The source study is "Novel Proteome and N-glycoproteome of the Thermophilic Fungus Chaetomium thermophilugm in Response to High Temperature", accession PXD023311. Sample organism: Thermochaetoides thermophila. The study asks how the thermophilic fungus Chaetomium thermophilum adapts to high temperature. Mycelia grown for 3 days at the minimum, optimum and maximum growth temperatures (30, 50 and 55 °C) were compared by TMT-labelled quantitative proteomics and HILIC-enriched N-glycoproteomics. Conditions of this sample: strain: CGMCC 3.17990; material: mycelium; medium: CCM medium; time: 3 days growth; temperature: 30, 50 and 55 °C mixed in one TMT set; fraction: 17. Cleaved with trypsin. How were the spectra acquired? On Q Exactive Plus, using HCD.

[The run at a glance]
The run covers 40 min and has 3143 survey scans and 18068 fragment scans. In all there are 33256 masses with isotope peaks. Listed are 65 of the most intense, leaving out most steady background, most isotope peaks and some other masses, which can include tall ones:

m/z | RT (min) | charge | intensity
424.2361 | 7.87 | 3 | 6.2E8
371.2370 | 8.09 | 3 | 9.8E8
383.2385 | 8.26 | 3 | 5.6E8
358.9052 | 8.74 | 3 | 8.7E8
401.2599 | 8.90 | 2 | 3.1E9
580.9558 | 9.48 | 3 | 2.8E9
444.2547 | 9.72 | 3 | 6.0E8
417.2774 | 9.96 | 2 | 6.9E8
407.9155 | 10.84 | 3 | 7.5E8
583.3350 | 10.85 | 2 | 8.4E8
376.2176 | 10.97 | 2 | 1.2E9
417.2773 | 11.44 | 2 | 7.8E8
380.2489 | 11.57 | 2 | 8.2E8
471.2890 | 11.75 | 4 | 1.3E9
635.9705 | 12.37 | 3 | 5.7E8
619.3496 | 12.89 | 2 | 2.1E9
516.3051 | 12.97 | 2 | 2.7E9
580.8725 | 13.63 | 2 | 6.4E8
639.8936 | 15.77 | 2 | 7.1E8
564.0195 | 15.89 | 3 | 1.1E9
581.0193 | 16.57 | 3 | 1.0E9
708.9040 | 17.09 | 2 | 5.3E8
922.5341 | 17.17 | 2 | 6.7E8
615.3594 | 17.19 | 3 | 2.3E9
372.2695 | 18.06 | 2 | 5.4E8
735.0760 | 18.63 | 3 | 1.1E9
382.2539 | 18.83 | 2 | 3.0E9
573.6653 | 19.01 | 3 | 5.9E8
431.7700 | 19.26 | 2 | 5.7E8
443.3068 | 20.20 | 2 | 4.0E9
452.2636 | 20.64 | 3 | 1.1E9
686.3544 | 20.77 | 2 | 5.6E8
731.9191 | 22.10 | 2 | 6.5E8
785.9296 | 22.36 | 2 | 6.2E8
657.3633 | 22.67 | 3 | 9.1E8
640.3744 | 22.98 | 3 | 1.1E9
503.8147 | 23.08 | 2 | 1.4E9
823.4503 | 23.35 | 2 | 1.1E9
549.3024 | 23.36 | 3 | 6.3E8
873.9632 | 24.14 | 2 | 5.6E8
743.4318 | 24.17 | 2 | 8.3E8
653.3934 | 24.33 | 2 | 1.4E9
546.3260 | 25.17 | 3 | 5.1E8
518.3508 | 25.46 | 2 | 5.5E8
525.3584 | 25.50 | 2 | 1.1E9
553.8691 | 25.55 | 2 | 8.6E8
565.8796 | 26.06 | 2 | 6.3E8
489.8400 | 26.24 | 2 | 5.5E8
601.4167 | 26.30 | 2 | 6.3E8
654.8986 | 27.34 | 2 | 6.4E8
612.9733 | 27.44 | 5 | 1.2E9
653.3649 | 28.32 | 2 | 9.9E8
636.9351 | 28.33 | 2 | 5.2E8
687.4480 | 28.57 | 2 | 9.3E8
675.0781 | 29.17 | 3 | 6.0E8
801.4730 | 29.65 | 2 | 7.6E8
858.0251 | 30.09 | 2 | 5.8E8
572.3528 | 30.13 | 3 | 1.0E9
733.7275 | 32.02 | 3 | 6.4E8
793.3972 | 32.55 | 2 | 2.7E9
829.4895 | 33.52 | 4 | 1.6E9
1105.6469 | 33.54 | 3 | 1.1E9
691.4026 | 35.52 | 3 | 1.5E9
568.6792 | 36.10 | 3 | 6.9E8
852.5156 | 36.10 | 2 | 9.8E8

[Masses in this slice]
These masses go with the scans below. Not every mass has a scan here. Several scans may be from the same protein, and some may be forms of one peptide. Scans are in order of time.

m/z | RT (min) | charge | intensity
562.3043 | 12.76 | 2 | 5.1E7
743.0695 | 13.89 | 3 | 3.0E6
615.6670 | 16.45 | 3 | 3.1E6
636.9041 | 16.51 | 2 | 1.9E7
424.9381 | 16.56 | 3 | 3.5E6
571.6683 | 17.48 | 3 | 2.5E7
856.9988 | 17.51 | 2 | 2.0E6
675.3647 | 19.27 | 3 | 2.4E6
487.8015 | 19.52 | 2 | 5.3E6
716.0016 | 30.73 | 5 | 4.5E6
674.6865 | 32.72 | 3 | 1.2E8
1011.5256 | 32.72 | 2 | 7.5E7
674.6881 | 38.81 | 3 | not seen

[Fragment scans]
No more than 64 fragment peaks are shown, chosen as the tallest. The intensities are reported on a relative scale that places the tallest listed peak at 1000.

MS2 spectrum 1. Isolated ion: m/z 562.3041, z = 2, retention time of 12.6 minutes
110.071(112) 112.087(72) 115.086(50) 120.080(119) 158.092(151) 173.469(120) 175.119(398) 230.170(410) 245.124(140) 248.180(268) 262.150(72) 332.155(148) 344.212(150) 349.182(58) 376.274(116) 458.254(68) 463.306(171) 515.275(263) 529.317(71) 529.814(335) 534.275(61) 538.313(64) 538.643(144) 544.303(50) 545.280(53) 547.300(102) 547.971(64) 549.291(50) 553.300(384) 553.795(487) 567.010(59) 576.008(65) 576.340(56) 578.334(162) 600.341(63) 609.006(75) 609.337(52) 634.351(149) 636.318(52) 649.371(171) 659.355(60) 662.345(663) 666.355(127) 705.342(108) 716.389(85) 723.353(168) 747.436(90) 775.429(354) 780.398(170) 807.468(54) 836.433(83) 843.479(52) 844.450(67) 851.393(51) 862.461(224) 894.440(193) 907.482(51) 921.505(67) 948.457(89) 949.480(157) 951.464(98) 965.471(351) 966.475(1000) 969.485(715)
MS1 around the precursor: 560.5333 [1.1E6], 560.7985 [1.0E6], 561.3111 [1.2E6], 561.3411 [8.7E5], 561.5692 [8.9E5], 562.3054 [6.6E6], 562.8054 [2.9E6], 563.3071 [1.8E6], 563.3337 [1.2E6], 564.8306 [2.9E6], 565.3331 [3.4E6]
Peptide call: [+229.1629]-NNGFISSR - confident, 99%
What each peak is: 175.12 is y(1) +R; 262.15 is y(2) +S; 349.18 is y(3) +S; 609.34 is y(5) +FI; 666.36 is y(6) +G; 780.40 is y(7) +N; 344.21 is b(1) +[+229.1629]-N; 458.25 is b(2) +N; 515.28 is b(3) +G; 662.35 is b(4) +F; 775.43 is b(5) +I; 862.46 is b(6) +S; 158.09 is y(1)-NH3; 245.12 is y(2)-NH3; 332.16 is y(3)-NH3; 844.45 is b(6)-H2O; 634.35 is a(4); 747.44 is a(5); 553.30 is p-H2O^2; 553.80 is p-NH3^2; 112.09 is immonium R-NH3; 120.08 is immonium F; 230.17 is cleaved tag
Likely interfering peptide: [+229.1629]-M[+15.9949]ATSSLAQADSK[+229.1629] (3+), giving 376.27 is y(1); 463.31 is y(2); 549.29 is b(3); 578.33 is y(3); 636.32 is b(4); 649.37 is y(4); 723.35 is b(5); 836.43 is b(6)

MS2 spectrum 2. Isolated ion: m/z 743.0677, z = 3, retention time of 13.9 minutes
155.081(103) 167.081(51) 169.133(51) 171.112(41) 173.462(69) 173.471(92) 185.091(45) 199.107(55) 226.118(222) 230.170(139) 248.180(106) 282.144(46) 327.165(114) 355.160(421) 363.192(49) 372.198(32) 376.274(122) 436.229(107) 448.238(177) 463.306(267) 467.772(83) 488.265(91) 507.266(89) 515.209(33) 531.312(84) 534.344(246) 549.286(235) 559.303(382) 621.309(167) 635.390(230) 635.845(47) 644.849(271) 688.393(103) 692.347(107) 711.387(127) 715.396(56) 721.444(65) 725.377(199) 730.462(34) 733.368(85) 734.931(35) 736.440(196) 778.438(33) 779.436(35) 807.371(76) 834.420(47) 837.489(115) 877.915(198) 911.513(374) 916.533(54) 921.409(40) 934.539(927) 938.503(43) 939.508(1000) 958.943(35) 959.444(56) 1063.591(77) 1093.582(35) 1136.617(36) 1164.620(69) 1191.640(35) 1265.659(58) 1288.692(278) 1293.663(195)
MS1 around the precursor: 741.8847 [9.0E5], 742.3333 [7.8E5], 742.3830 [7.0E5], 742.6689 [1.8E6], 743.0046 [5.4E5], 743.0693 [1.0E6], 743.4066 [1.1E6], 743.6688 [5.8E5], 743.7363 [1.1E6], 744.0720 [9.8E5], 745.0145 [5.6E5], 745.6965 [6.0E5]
Peptide call: [+229.1629]-GSNAPSPVPGAEPTTTASK[+229.1629] - confident, 99%
What each peak is: 376.27 is y(1) +K[+229.1629]; 463.31 is y(2) +S; 534.34 is y(3) +A; 635.39 is y(4) +T; 736.44 is y(5) +T; 837.49 is y(6) +T; 934.54 is y(7) +P; 467.77 is y(7)^2; 1063.59 is y(8) +E; 1191.64 is y(10) +GA; 1288.69 is y(11) +P; 644.85 is y(11)^2; 488.27 is b(3) +[+229.1629]-GSN; 559.30 is b(4) +A; 939.51 is b(8); 1093.58 is b(10) +PG; 1164.62 is b(11) +A; 1293.66 is b(12) +E; 916.53 is y(7)-H2O; 635.85 is y(11)-H2O^2; 725.38 is b(6)-H2O; 531.31 is a(4); 911.51 is a(8); 1136.62 is a(11); 1265.66 is a(12); 155.08 is int(PG); 167.08 is int(PS-H2O); 171.11 is int(PT-CO); 185.09 is int(PS); 199.11 is int(PT); 226.12 is int(PGA); 282.14 is int(PSP); 355.16 is int(PGAE); 230.17 is cleaved tag

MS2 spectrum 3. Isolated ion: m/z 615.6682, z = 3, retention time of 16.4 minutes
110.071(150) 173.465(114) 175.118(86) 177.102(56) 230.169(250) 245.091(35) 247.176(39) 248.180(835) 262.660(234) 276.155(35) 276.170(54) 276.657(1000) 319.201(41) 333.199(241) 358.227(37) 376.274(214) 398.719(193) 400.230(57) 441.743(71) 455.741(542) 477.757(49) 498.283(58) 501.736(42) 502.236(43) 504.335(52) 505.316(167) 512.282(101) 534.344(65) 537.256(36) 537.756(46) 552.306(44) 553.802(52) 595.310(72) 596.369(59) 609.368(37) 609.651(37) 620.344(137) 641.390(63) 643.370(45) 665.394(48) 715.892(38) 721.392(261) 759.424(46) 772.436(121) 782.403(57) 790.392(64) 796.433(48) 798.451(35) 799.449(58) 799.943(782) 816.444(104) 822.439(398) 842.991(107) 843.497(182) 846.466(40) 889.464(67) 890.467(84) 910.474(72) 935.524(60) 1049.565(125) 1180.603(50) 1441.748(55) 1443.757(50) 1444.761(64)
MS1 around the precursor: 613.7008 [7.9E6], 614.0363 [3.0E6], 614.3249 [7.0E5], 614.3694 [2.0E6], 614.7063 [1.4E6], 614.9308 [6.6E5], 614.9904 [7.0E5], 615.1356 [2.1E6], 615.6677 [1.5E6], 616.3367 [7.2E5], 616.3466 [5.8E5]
Peptide call: [+229.1629]-AGH[+57.0215]IMNITTDEK[+229.1629] - leaning, 75% / something unlisted - doubtful, 25%
What each peak is: 376.27 is y(1) +K[+229.1629]; 505.32 is y(2) +E; 620.34 is y(3) +D; 721.39 is y(4) +T; 822.44 is y(5) +T; 935.52 is y(6) +I; 1049.57 is y(7) +N; 1180.60 is y(8) +M; 358.23 is b(2) +[+229.1629]-AG; 552.31 is b(3) +H[+57.0215]; 276.66 is b(3)^2; 665.39 is b(4) +I; 333.20 is b(4)^2; 796.43 is b(5) +M; 398.72 is b(5)^2; 910.47 is b(6) +N; 455.74 is b(6)^2; 512.28 is b(7)^2 +I; 553.80 is b(8)-H2O^2; 110.07 is immonium H; 230.17 is cleaved tag

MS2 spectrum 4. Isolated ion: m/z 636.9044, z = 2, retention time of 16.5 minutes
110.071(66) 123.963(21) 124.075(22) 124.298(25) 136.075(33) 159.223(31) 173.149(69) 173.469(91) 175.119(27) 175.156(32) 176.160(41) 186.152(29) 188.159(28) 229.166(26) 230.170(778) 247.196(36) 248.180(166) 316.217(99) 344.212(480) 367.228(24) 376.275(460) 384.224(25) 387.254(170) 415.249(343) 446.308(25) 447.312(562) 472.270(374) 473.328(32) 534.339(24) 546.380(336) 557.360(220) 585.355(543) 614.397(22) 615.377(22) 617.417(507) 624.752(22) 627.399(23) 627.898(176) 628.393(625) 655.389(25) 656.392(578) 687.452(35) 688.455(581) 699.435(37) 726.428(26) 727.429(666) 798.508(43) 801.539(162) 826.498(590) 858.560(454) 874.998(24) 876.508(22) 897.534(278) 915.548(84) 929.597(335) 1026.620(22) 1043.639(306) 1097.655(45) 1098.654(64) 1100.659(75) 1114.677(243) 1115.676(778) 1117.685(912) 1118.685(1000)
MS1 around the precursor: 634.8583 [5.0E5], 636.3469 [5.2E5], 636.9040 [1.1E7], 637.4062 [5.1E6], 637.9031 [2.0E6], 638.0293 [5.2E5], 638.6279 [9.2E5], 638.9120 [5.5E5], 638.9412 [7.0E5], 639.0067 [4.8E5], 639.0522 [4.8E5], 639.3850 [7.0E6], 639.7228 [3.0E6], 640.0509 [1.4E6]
Peptide call: [+229.1629]-NAGLAAVAK[+229.1629] - confident, 99%
What each peak is: 376.28 is y(1) +K[+229.1629]; 447.31 is y(2) +A; 546.38 is y(3) +V; 617.42 is y(4) +A; 688.46 is y(5) +A; 801.54 is y(6) +L; 858.56 is y(7) +G; 929.60 is y(8) +A; 344.21 is b(1) +[+229.1629]-N; 415.25 is b(2) +A; 472.27 is b(3) +G; 585.36 is b(4) +L; 656.39 is b(5) +A; 727.43 is b(6) +A; 826.50 is b(7) +V; 897.53 is b(8) +A; 316.22 is a(1); 387.25 is a(2); 557.36 is a(4); 699.44 is a(6); 627.90 is p-H2O^2; 628.39 is p-NH3^2; 230.17 is cleaved tag

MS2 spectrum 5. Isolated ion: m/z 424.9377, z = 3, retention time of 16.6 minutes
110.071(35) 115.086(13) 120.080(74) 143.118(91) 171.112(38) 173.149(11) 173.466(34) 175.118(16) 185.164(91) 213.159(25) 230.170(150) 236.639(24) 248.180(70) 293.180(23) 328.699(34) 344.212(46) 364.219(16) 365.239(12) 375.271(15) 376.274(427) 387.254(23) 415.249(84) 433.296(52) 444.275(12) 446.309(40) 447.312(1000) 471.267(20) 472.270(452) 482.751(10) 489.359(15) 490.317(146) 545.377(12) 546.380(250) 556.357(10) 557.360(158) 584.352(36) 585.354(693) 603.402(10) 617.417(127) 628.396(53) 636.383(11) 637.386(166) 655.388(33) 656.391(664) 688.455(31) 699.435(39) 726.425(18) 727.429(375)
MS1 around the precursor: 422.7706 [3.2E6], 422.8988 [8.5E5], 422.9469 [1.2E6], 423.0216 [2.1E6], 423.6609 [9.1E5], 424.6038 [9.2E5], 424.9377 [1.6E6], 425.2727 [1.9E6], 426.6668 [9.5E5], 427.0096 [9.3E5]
The same neutral mass as scan 4, at another charge and at about the same time. Shared peaks include scan 4's b(4), b(5), b(6), y(1), y(2), y(3), y(4) and y(5).
Peptide call: [+229.1629]-NAGLAAVAK[+229.1629] - confident, 99%
What each peak is: 376.27 is y(1) +K[+229.1629]; 447.31 is y(2) +A; 546.38 is y(3) +V; 617.42 is y(4) +A; 688.46 is y(5) +A; 344.21 is b(1) +[+229.1629]-N; 415.25 is b(2) +A; 472.27 is b(3) +G; 585.35 is b(4) +L; 656.39 is b(5) +A; 727.43 is b(6) +A; 387.25 is a(2); 444.28 is a(3); 557.36 is a(4); 628.40 is a(5); 699.44 is a(6); 143.12 is int(GL-CO); 171.11 is int(GL); 230.17 is cleaved tag

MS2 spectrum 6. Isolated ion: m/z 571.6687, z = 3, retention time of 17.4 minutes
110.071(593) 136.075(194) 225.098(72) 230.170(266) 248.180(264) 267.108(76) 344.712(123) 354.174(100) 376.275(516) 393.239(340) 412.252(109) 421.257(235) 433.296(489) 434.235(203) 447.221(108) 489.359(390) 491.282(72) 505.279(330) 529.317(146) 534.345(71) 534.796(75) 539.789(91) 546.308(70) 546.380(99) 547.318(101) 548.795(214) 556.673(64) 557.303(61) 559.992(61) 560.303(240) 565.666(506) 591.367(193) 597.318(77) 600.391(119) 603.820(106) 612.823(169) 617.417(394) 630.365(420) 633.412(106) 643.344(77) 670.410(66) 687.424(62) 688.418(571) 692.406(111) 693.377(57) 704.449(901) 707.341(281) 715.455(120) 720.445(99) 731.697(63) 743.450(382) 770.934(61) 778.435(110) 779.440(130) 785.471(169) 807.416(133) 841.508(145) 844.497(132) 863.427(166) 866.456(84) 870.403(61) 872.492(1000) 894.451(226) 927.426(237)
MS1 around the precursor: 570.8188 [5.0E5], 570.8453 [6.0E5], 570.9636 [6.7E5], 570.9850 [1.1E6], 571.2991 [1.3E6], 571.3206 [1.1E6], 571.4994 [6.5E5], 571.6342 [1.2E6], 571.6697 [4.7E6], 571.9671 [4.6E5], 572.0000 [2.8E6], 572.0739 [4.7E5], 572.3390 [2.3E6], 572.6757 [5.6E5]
Peptide call: [+229.1629]-LGETIEHSQIK[+229.1629] - confident, 99%
What each peak is: 376.28 is y(1) +K[+229.1629]; 489.36 is y(2) +I; 617.42 is y(3) +Q; 704.45 is y(4) +S; 841.51 is y(5) +H; 421.26 is y(5)^2; 529.32 is b(3) +[+229.1629]-LGE; 630.37 is b(4) +T; 743.45 is b(5) +I; 872.49 is b(6) +E; 505.28 is b(7)^2 +H; 548.80 is b(8)^2 +S; 612.82 is b(9)^2 +Q; 600.39 is y(3)-NH3; 687.42 is y(4)-NH3; 412.25 is y(5)-H2O^2; 539.79 is b(8)-H2O^2; 603.82 is b(9)-H2O^2; 715.46 is a(5); 844.50 is a(6); 565.67 is p-H2O^3; 225.10 is int(HS); 267.11 is int(EH); 110.07 is immonium H; 230.17 is cleaved tag

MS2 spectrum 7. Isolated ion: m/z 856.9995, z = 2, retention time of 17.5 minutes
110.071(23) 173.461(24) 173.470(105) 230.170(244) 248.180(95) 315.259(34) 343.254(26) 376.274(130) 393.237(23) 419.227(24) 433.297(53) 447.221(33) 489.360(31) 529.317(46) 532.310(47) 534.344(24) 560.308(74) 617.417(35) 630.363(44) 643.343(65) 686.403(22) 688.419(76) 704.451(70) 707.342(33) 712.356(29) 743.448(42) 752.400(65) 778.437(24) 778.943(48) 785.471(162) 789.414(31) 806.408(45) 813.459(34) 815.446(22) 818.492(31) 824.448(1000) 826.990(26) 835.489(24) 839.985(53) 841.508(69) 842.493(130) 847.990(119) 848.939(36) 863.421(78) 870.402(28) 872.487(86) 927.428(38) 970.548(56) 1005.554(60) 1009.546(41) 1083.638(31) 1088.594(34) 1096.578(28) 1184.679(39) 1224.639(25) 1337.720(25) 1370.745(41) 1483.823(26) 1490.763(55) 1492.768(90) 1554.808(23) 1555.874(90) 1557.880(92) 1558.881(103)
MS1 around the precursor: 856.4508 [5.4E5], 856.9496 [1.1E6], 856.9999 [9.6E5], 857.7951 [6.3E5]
Same neutral mass as scan 6, in a different charge state and at about the same time. Recurring here: scan 6's b(4), b(5), b(6), y(1), y(2), y(3), y(4) and y(5).
Peptide call: [+229.1629]-LGETIEHSQIK[+229.1629] - confident, 99%
What each peak is: 376.27 is y(1) +K[+229.1629]; 489.36 is y(2) +I; 617.42 is y(3) +Q; 704.45 is y(4) +S; 841.51 is y(5) +H; 970.55 is y(6) +E; 1083.64 is y(7) +I; 1184.68 is y(8) +T; 1370.75 is y(10) +GE; 343.25 is b(1) +[+229.1629]-L; 529.32 is b(3) +GE; 630.36 is b(4) +T; 743.45 is b(5) +I; 872.49 is b(6) +E; 1009.55 is b(7) +H; 1096.58 is b(8) +S; 1224.64 is b(9) +Q; 1337.72 is b(10) +I; 315.26 is a(1); 847.99 is p-H2O^2; 110.07 is immonium H; 230.17 is cleaved tag
Likely interfering peptide: [+229.1629]-GC[+57.0215]LM[+15.9949]YGPPGTGK[+229.1629] (2+), giving 433.30 is y(2); 447.22 is b(2); 534.34 is y(3); 560.31 is b(3); 688.42 is y(5); 707.34 is b(4); 785.47 is y(6); 842.49 is y(7); 870.40 is b(5); 927.43 is b(6); 1005.55 is y(8)

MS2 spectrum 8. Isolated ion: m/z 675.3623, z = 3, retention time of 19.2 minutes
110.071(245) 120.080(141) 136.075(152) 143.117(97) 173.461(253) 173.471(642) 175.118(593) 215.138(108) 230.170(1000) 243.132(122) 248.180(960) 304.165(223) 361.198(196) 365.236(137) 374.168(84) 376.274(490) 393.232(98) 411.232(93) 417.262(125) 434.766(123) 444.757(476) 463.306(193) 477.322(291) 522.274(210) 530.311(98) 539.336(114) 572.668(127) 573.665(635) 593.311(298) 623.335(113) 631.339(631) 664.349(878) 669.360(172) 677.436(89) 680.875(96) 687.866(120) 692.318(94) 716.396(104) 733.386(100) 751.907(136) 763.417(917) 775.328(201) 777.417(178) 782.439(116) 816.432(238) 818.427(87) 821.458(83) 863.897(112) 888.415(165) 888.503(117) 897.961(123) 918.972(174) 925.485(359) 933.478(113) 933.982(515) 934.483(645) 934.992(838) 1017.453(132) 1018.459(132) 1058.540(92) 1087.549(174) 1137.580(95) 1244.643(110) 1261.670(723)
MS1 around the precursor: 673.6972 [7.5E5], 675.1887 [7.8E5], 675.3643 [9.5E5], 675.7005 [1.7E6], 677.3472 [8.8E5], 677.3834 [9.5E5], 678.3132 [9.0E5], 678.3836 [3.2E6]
Peptide call: [+229.1629]-YEAAVPFESPK[+229.1629]GDR - confident, 99%
What each peak is: 175.12 is y(1) +R; 888.50 is y(6); 444.76 is y(6)^2; 1261.67 is y(9) +PFE; 631.34 is y(9)^2; 680.88 is y(10)^2 +V; 716.40 is y(11)^2 +A; 751.91 is y(12)^2 +A; 816.43 is y(13)^2 +E; 393.23 is b(1) +[+229.1629]-Y; 522.27 is b(2) +E; 593.31 is b(3) +A; 664.35 is b(4) +A; 763.42 is b(5) +V; 925.49 is b(13)^2; 1244.64 is y(9)-NH3; 365.24 is a(1); 669.36 is p-H2O^3; 374.17 is int(PFE); 530.31 is int(K[+229.1629]GD); 120.08 is immonium F; 136.08 is immonium Y; 230.17 is cleaved tag

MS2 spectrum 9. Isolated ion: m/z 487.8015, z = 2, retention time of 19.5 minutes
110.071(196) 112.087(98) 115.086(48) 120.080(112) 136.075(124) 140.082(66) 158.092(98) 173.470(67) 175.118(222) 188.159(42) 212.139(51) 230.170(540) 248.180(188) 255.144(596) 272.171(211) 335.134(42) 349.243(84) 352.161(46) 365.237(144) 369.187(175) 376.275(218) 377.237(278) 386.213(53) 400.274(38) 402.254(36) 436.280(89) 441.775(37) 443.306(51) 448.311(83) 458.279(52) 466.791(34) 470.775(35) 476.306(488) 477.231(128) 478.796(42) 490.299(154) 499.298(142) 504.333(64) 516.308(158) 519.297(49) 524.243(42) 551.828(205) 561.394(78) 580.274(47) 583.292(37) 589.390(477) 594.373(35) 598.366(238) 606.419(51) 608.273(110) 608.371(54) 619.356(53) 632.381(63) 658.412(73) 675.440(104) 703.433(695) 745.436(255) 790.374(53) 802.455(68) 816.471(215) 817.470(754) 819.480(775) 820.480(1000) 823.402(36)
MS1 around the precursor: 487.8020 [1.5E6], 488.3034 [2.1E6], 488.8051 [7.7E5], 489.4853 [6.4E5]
Peptide call: no peptide assigned

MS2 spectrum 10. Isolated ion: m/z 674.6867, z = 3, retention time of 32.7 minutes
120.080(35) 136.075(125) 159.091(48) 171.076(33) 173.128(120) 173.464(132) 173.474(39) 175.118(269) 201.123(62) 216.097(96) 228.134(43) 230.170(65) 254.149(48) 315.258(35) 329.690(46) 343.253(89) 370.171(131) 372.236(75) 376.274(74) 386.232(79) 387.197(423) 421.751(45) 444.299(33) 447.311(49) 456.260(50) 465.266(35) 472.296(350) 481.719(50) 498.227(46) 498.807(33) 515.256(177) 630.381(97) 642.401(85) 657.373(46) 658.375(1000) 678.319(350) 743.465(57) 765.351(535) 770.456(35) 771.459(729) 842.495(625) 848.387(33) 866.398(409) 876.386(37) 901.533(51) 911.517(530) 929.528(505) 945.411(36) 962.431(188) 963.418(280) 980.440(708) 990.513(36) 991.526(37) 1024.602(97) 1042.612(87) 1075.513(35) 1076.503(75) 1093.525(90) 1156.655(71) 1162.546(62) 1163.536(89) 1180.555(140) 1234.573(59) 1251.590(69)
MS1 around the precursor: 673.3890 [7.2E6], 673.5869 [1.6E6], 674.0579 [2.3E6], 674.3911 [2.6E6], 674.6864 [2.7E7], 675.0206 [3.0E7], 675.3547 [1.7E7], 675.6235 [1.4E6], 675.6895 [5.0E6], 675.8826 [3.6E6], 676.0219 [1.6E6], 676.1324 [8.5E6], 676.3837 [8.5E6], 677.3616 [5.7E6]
Peptide call: [+229.1629]-IEWLASLNTSYQPDR - confident, 99%
What each peak is: 175.12 is y(1) +R; 387.20 is y(3) +PD; 515.26 is y(4) +Q; 678.32 is y(5) +Y; 765.35 is y(6) +S; 866.40 is y(7) +T; 980.44 is y(8) +N; 1093.53 is y(9) +L; 1180.56 is y(10) +S; 1251.59 is y(11) +A; 343.25 is b(1) +[+229.1629]-I; 472.30 is b(2) +E; 658.38 is b(3) +W; 771.46 is b(4) +L; 842.50 is b(5) +A; 929.53 is b(6) +S; 1042.61 is b(7) +L; 1156.66 is b(8) +N; 370.17 is y(3)-NH3; 498.23 is y(4)-NH3; 848.39 is y(7)-H2O; 962.43 is y(8)-H2O; 963.42 is y(8)-NH3; 481.72 is y(8)-H2O^2; 1075.51 is y(9)-H2O; 1076.50 is y(9)-NH3; 1162.55 is y(10)-H2O; 1163.54 is y(10)-NH3; 1234.57 is y(11)-NH3; 911.52 is b(6)-H2O; 1024.60 is b(7)-H2O; 315.26 is a(1); 444.30 is a(2); 630.38 is a(3); 743.47 is a(4); 901.53 is a(6); 173.13 is int(SL-CO); 201.12 is int(SL); 216.10 is int(NT); 228.13 is int(LN); 136.08 is immonium Y; 159.09 is immonium W; 230.17 is cleaved tag

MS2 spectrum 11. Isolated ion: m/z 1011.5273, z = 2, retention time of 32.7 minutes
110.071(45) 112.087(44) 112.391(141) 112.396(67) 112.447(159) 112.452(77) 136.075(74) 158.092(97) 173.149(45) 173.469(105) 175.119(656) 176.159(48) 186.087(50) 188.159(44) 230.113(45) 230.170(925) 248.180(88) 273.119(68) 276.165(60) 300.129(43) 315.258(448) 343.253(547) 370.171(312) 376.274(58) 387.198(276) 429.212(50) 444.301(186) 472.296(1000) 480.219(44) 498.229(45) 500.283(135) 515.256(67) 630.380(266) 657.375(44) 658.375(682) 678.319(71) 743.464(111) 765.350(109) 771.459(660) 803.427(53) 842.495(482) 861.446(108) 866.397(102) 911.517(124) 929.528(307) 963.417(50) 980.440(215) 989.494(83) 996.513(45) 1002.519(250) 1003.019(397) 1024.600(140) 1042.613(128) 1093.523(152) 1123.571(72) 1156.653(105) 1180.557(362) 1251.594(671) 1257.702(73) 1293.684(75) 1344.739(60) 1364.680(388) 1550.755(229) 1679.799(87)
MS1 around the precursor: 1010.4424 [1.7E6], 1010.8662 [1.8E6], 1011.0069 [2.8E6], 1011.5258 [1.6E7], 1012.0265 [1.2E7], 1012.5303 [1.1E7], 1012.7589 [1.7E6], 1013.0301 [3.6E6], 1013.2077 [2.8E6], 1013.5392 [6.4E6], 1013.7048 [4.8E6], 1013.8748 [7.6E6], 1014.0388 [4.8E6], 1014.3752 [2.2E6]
Same neutral mass as scan 10, in a different charge state and at about the same time. Shared peaks include scan 10's y(4), y(5), y(6), y(7), y(8), y(9), y(10) and y(11).
Peptide call: [+229.1629]-IEWLASLNTSYQPDR - confident, 99%
What each peak is: 175.12 is y(1) +R; 387.20 is y(3) +PD; 515.26 is y(4) +Q; 678.32 is y(5) +Y; 765.35 is y(6) +S; 866.40 is y(7) +T; 980.44 is y(8) +N; 1093.52 is y(9) +L; 1180.56 is y(10) +S; 1251.59 is y(11) +A; 1364.68 is y(12) +L; 1550.76 is y(13) +W; 1679.80 is y(14) +E; 343.25 is b(1) +[+229.1629]-I; 472.30 is b(2) +E; 658.38 is b(3) +W; 771.46 is b(4) +L; 842.50 is b(5) +A; 929.53 is b(6) +S; 1042.61 is b(7) +L; 1156.65 is b(8) +N; 1257.70 is b(9) +T; 1344.74 is b(10) +S; 158.09 is y(1)-NH3; 273.12 is y(2)-NH3; 370.17 is y(3)-NH3; 498.23 is y(4)-NH3; 963.42 is y(8)-NH3; 911.52 is b(6)-H2O; 1024.60 is b(7)-H2O; 315.26 is a(1); 444.30 is a(2); 630.38 is a(3); 743.46 is a(4); 1002.52 is p-H2O^2; 1003.02 is p-NH3^2; 429.21 is int(EWL); 112.09 is immonium R-NH3; 136.08 is immonium Y; 230.17 is cleaved tag

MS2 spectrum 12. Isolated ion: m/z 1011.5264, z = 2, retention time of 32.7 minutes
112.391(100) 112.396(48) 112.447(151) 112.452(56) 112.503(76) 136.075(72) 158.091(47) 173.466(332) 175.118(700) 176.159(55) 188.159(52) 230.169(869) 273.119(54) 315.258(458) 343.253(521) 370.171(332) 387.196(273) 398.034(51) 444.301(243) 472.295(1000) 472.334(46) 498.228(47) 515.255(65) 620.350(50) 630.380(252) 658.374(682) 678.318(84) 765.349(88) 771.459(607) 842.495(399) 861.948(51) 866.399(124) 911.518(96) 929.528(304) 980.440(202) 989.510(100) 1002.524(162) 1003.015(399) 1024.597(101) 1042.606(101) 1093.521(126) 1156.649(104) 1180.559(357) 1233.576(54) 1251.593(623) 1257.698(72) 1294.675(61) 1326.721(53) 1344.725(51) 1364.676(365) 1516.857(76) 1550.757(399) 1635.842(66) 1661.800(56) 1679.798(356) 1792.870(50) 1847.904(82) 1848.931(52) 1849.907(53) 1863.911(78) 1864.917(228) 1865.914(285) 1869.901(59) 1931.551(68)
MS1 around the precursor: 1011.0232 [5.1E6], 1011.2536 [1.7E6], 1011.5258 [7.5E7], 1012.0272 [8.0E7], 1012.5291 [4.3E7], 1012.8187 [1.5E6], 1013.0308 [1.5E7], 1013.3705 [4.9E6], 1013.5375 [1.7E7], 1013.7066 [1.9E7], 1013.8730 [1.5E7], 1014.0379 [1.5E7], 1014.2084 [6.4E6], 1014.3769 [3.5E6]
The same neutral mass as scan 10, at another charge and at about the same time. Shared peaks include that scan's y(4), y(5), y(6), y(7), y(8), y(9), y(10) and y(11).
Peptide call: [+229.1629]-IEWLASLNTSYQPDR - confident, 99%
What each peak is: 175.12 is y(1) +R; 387.20 is y(3) +PD; 515.26 is y(4) +Q; 678.32 is y(5) +Y; 765.35 is y(6) +S; 866.40 is y(7) +T; 980.44 is y(8) +N; 1093.52 is y(9) +L; 1180.56 is y(10) +S; 1251.59 is y(11) +A; 1364.68 is y(12) +L; 1550.76 is y(13) +W; 1679.80 is y(14) +E; 343.25 is b(1) +[+229.1629]-I; 472.30 is b(2) +E; 658.37 is b(3) +W; 771.46 is b(4) +L; 842.50 is b(5) +A; 929.53 is b(6) +S; 1042.61 is b(7) +L; 1156.65 is b(8) +N; 1257.70 is b(9) +T; 1344.73 is b(10) +S; 1635.84 is b(12) +YQ; 158.09 is y(1)-NH3; 273.12 is y(2)-NH3; 370.17 is y(3)-NH3; 498.23 is y(4)-NH3; 1233.58 is y(11)-H2O; 1661.80 is y(14)-H2O; 911.52 is b(6)-H2O; 1024.60 is b(7)-H2O; 1326.72 is b(10)-H2O; 315.26 is a(1); 444.30 is a(2); 630.38 is a(3); 1002.52 is p-H2O^2; 1003.02 is p-NH3^2; 136.08 is immonium Y; 230.17 is cleaved tag

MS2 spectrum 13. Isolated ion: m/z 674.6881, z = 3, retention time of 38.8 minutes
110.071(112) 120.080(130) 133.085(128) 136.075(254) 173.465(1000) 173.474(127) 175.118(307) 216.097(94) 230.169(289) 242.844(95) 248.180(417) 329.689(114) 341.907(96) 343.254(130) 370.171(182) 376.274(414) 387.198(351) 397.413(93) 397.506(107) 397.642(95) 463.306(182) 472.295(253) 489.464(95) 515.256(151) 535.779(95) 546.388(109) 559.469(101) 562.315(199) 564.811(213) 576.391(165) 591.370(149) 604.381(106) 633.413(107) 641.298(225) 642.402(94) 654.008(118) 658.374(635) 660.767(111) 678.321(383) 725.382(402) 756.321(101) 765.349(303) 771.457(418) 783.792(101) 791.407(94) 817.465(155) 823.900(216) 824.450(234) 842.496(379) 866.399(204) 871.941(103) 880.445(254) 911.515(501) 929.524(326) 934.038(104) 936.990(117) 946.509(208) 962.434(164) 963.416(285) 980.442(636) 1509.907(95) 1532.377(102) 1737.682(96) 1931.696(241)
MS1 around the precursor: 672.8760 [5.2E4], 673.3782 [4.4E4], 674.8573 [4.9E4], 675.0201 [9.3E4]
Same neutral mass as scan 11, at another charge, but 6 min later. The peaks in common include that scan's b(6), y(1), y(3), y(4), y(5), y(6), y(7) and y(8).
Peptide call: [+229.1629]-IEWLASLNTSYQPDR - confident, 99%
What each peak is: 175.12 is y(1) +R; 387.20 is y(3) +PD; 515.26 is y(4) +Q; 678.32 is y(5) +Y; 765.35 is y(6) +S; 866.40 is y(7) +T; 980.44 is y(8) +N; 343.25 is b(1) +[+229.1629]-I; 472.30 is b(2) +E; 658.37 is b(3) +W; 771.46 is b(4) +L; 842.50 is b(5) +A; 929.52 is b(6) +S; 370.17 is y(3)-NH3; 962.43 is y(8)-H2O; 963.42 is y(8)-NH3; 911.52 is b(6)-H2O; 216.10 is int(NT); 136.08 is immonium Y; 230.17 is cleaved tag

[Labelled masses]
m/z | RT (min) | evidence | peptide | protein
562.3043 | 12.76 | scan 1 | [+229.1629]-NNGFISSR | Pyruvate kinase (G0S2N6)
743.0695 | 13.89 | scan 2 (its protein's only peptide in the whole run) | [+229.1629]-GSNAPSPVPGAEPTTTASK[+229.1629] | Autophagy-related protein 29 (G0S157) (rests on one peptide)
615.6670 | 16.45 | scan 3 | [+229.1629]-AGH[+57.0215]IMNITTDEK[+229.1629] (uncertain) | Pyruvate kinase (G0S2N6), if the peptide is right
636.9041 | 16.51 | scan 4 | [+229.1629]-NAGLAAVAK[+229.1629] | Cullin-1 (G0S3W8)
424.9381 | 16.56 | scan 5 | [+229.1629]-NAGLAAVAK[+229.1629] | Cullin-1 (G0S3W8)
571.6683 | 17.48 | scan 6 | [+229.1629]-LGETIEHSQIK[+229.1629] | Cullin-1 (G0S3W8)
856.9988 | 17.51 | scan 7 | [+229.1629]-LGETIEHSQIK[+229.1629] | Cullin-1 (G0S3W8)
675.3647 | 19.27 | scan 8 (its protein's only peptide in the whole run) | [+229.1629]-YEAAVPFESPK[+229.1629]GDR | Uncharacterized protein (G0SF96) (rests on one peptide)
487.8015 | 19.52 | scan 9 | not assigned | -
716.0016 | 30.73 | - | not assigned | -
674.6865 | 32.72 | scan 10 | [+229.1629]-IEWLASLNTSYQPDR | Pyruvate kinase (G0S2N6)
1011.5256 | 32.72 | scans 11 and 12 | [+229.1629]-IEWLASLNTSYQPDR | Pyruvate kinase (G0S2N6)
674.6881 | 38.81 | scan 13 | [+229.1629]-IEWLASLNTSYQPDR | Pyruvate kinase (G0S2N6)

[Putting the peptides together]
- Scans 1, 10, 11, 12 and 13: 2 peptides of Pyruvate kinase (CTHT_0017880, G0S2N6, Chaetomium thermophilum). These scans cover residues 15-29 and 182-189 of its 528 residues. Scan 3 may belong here too.
- Scans 4, 5, 6 and 7: 2 peptides of Cullin-1 (CTHT_0039150, G0S3W8, Chaetomium thermophilum). These scans cover residues 187-197 and 339-347 of its 765 residues.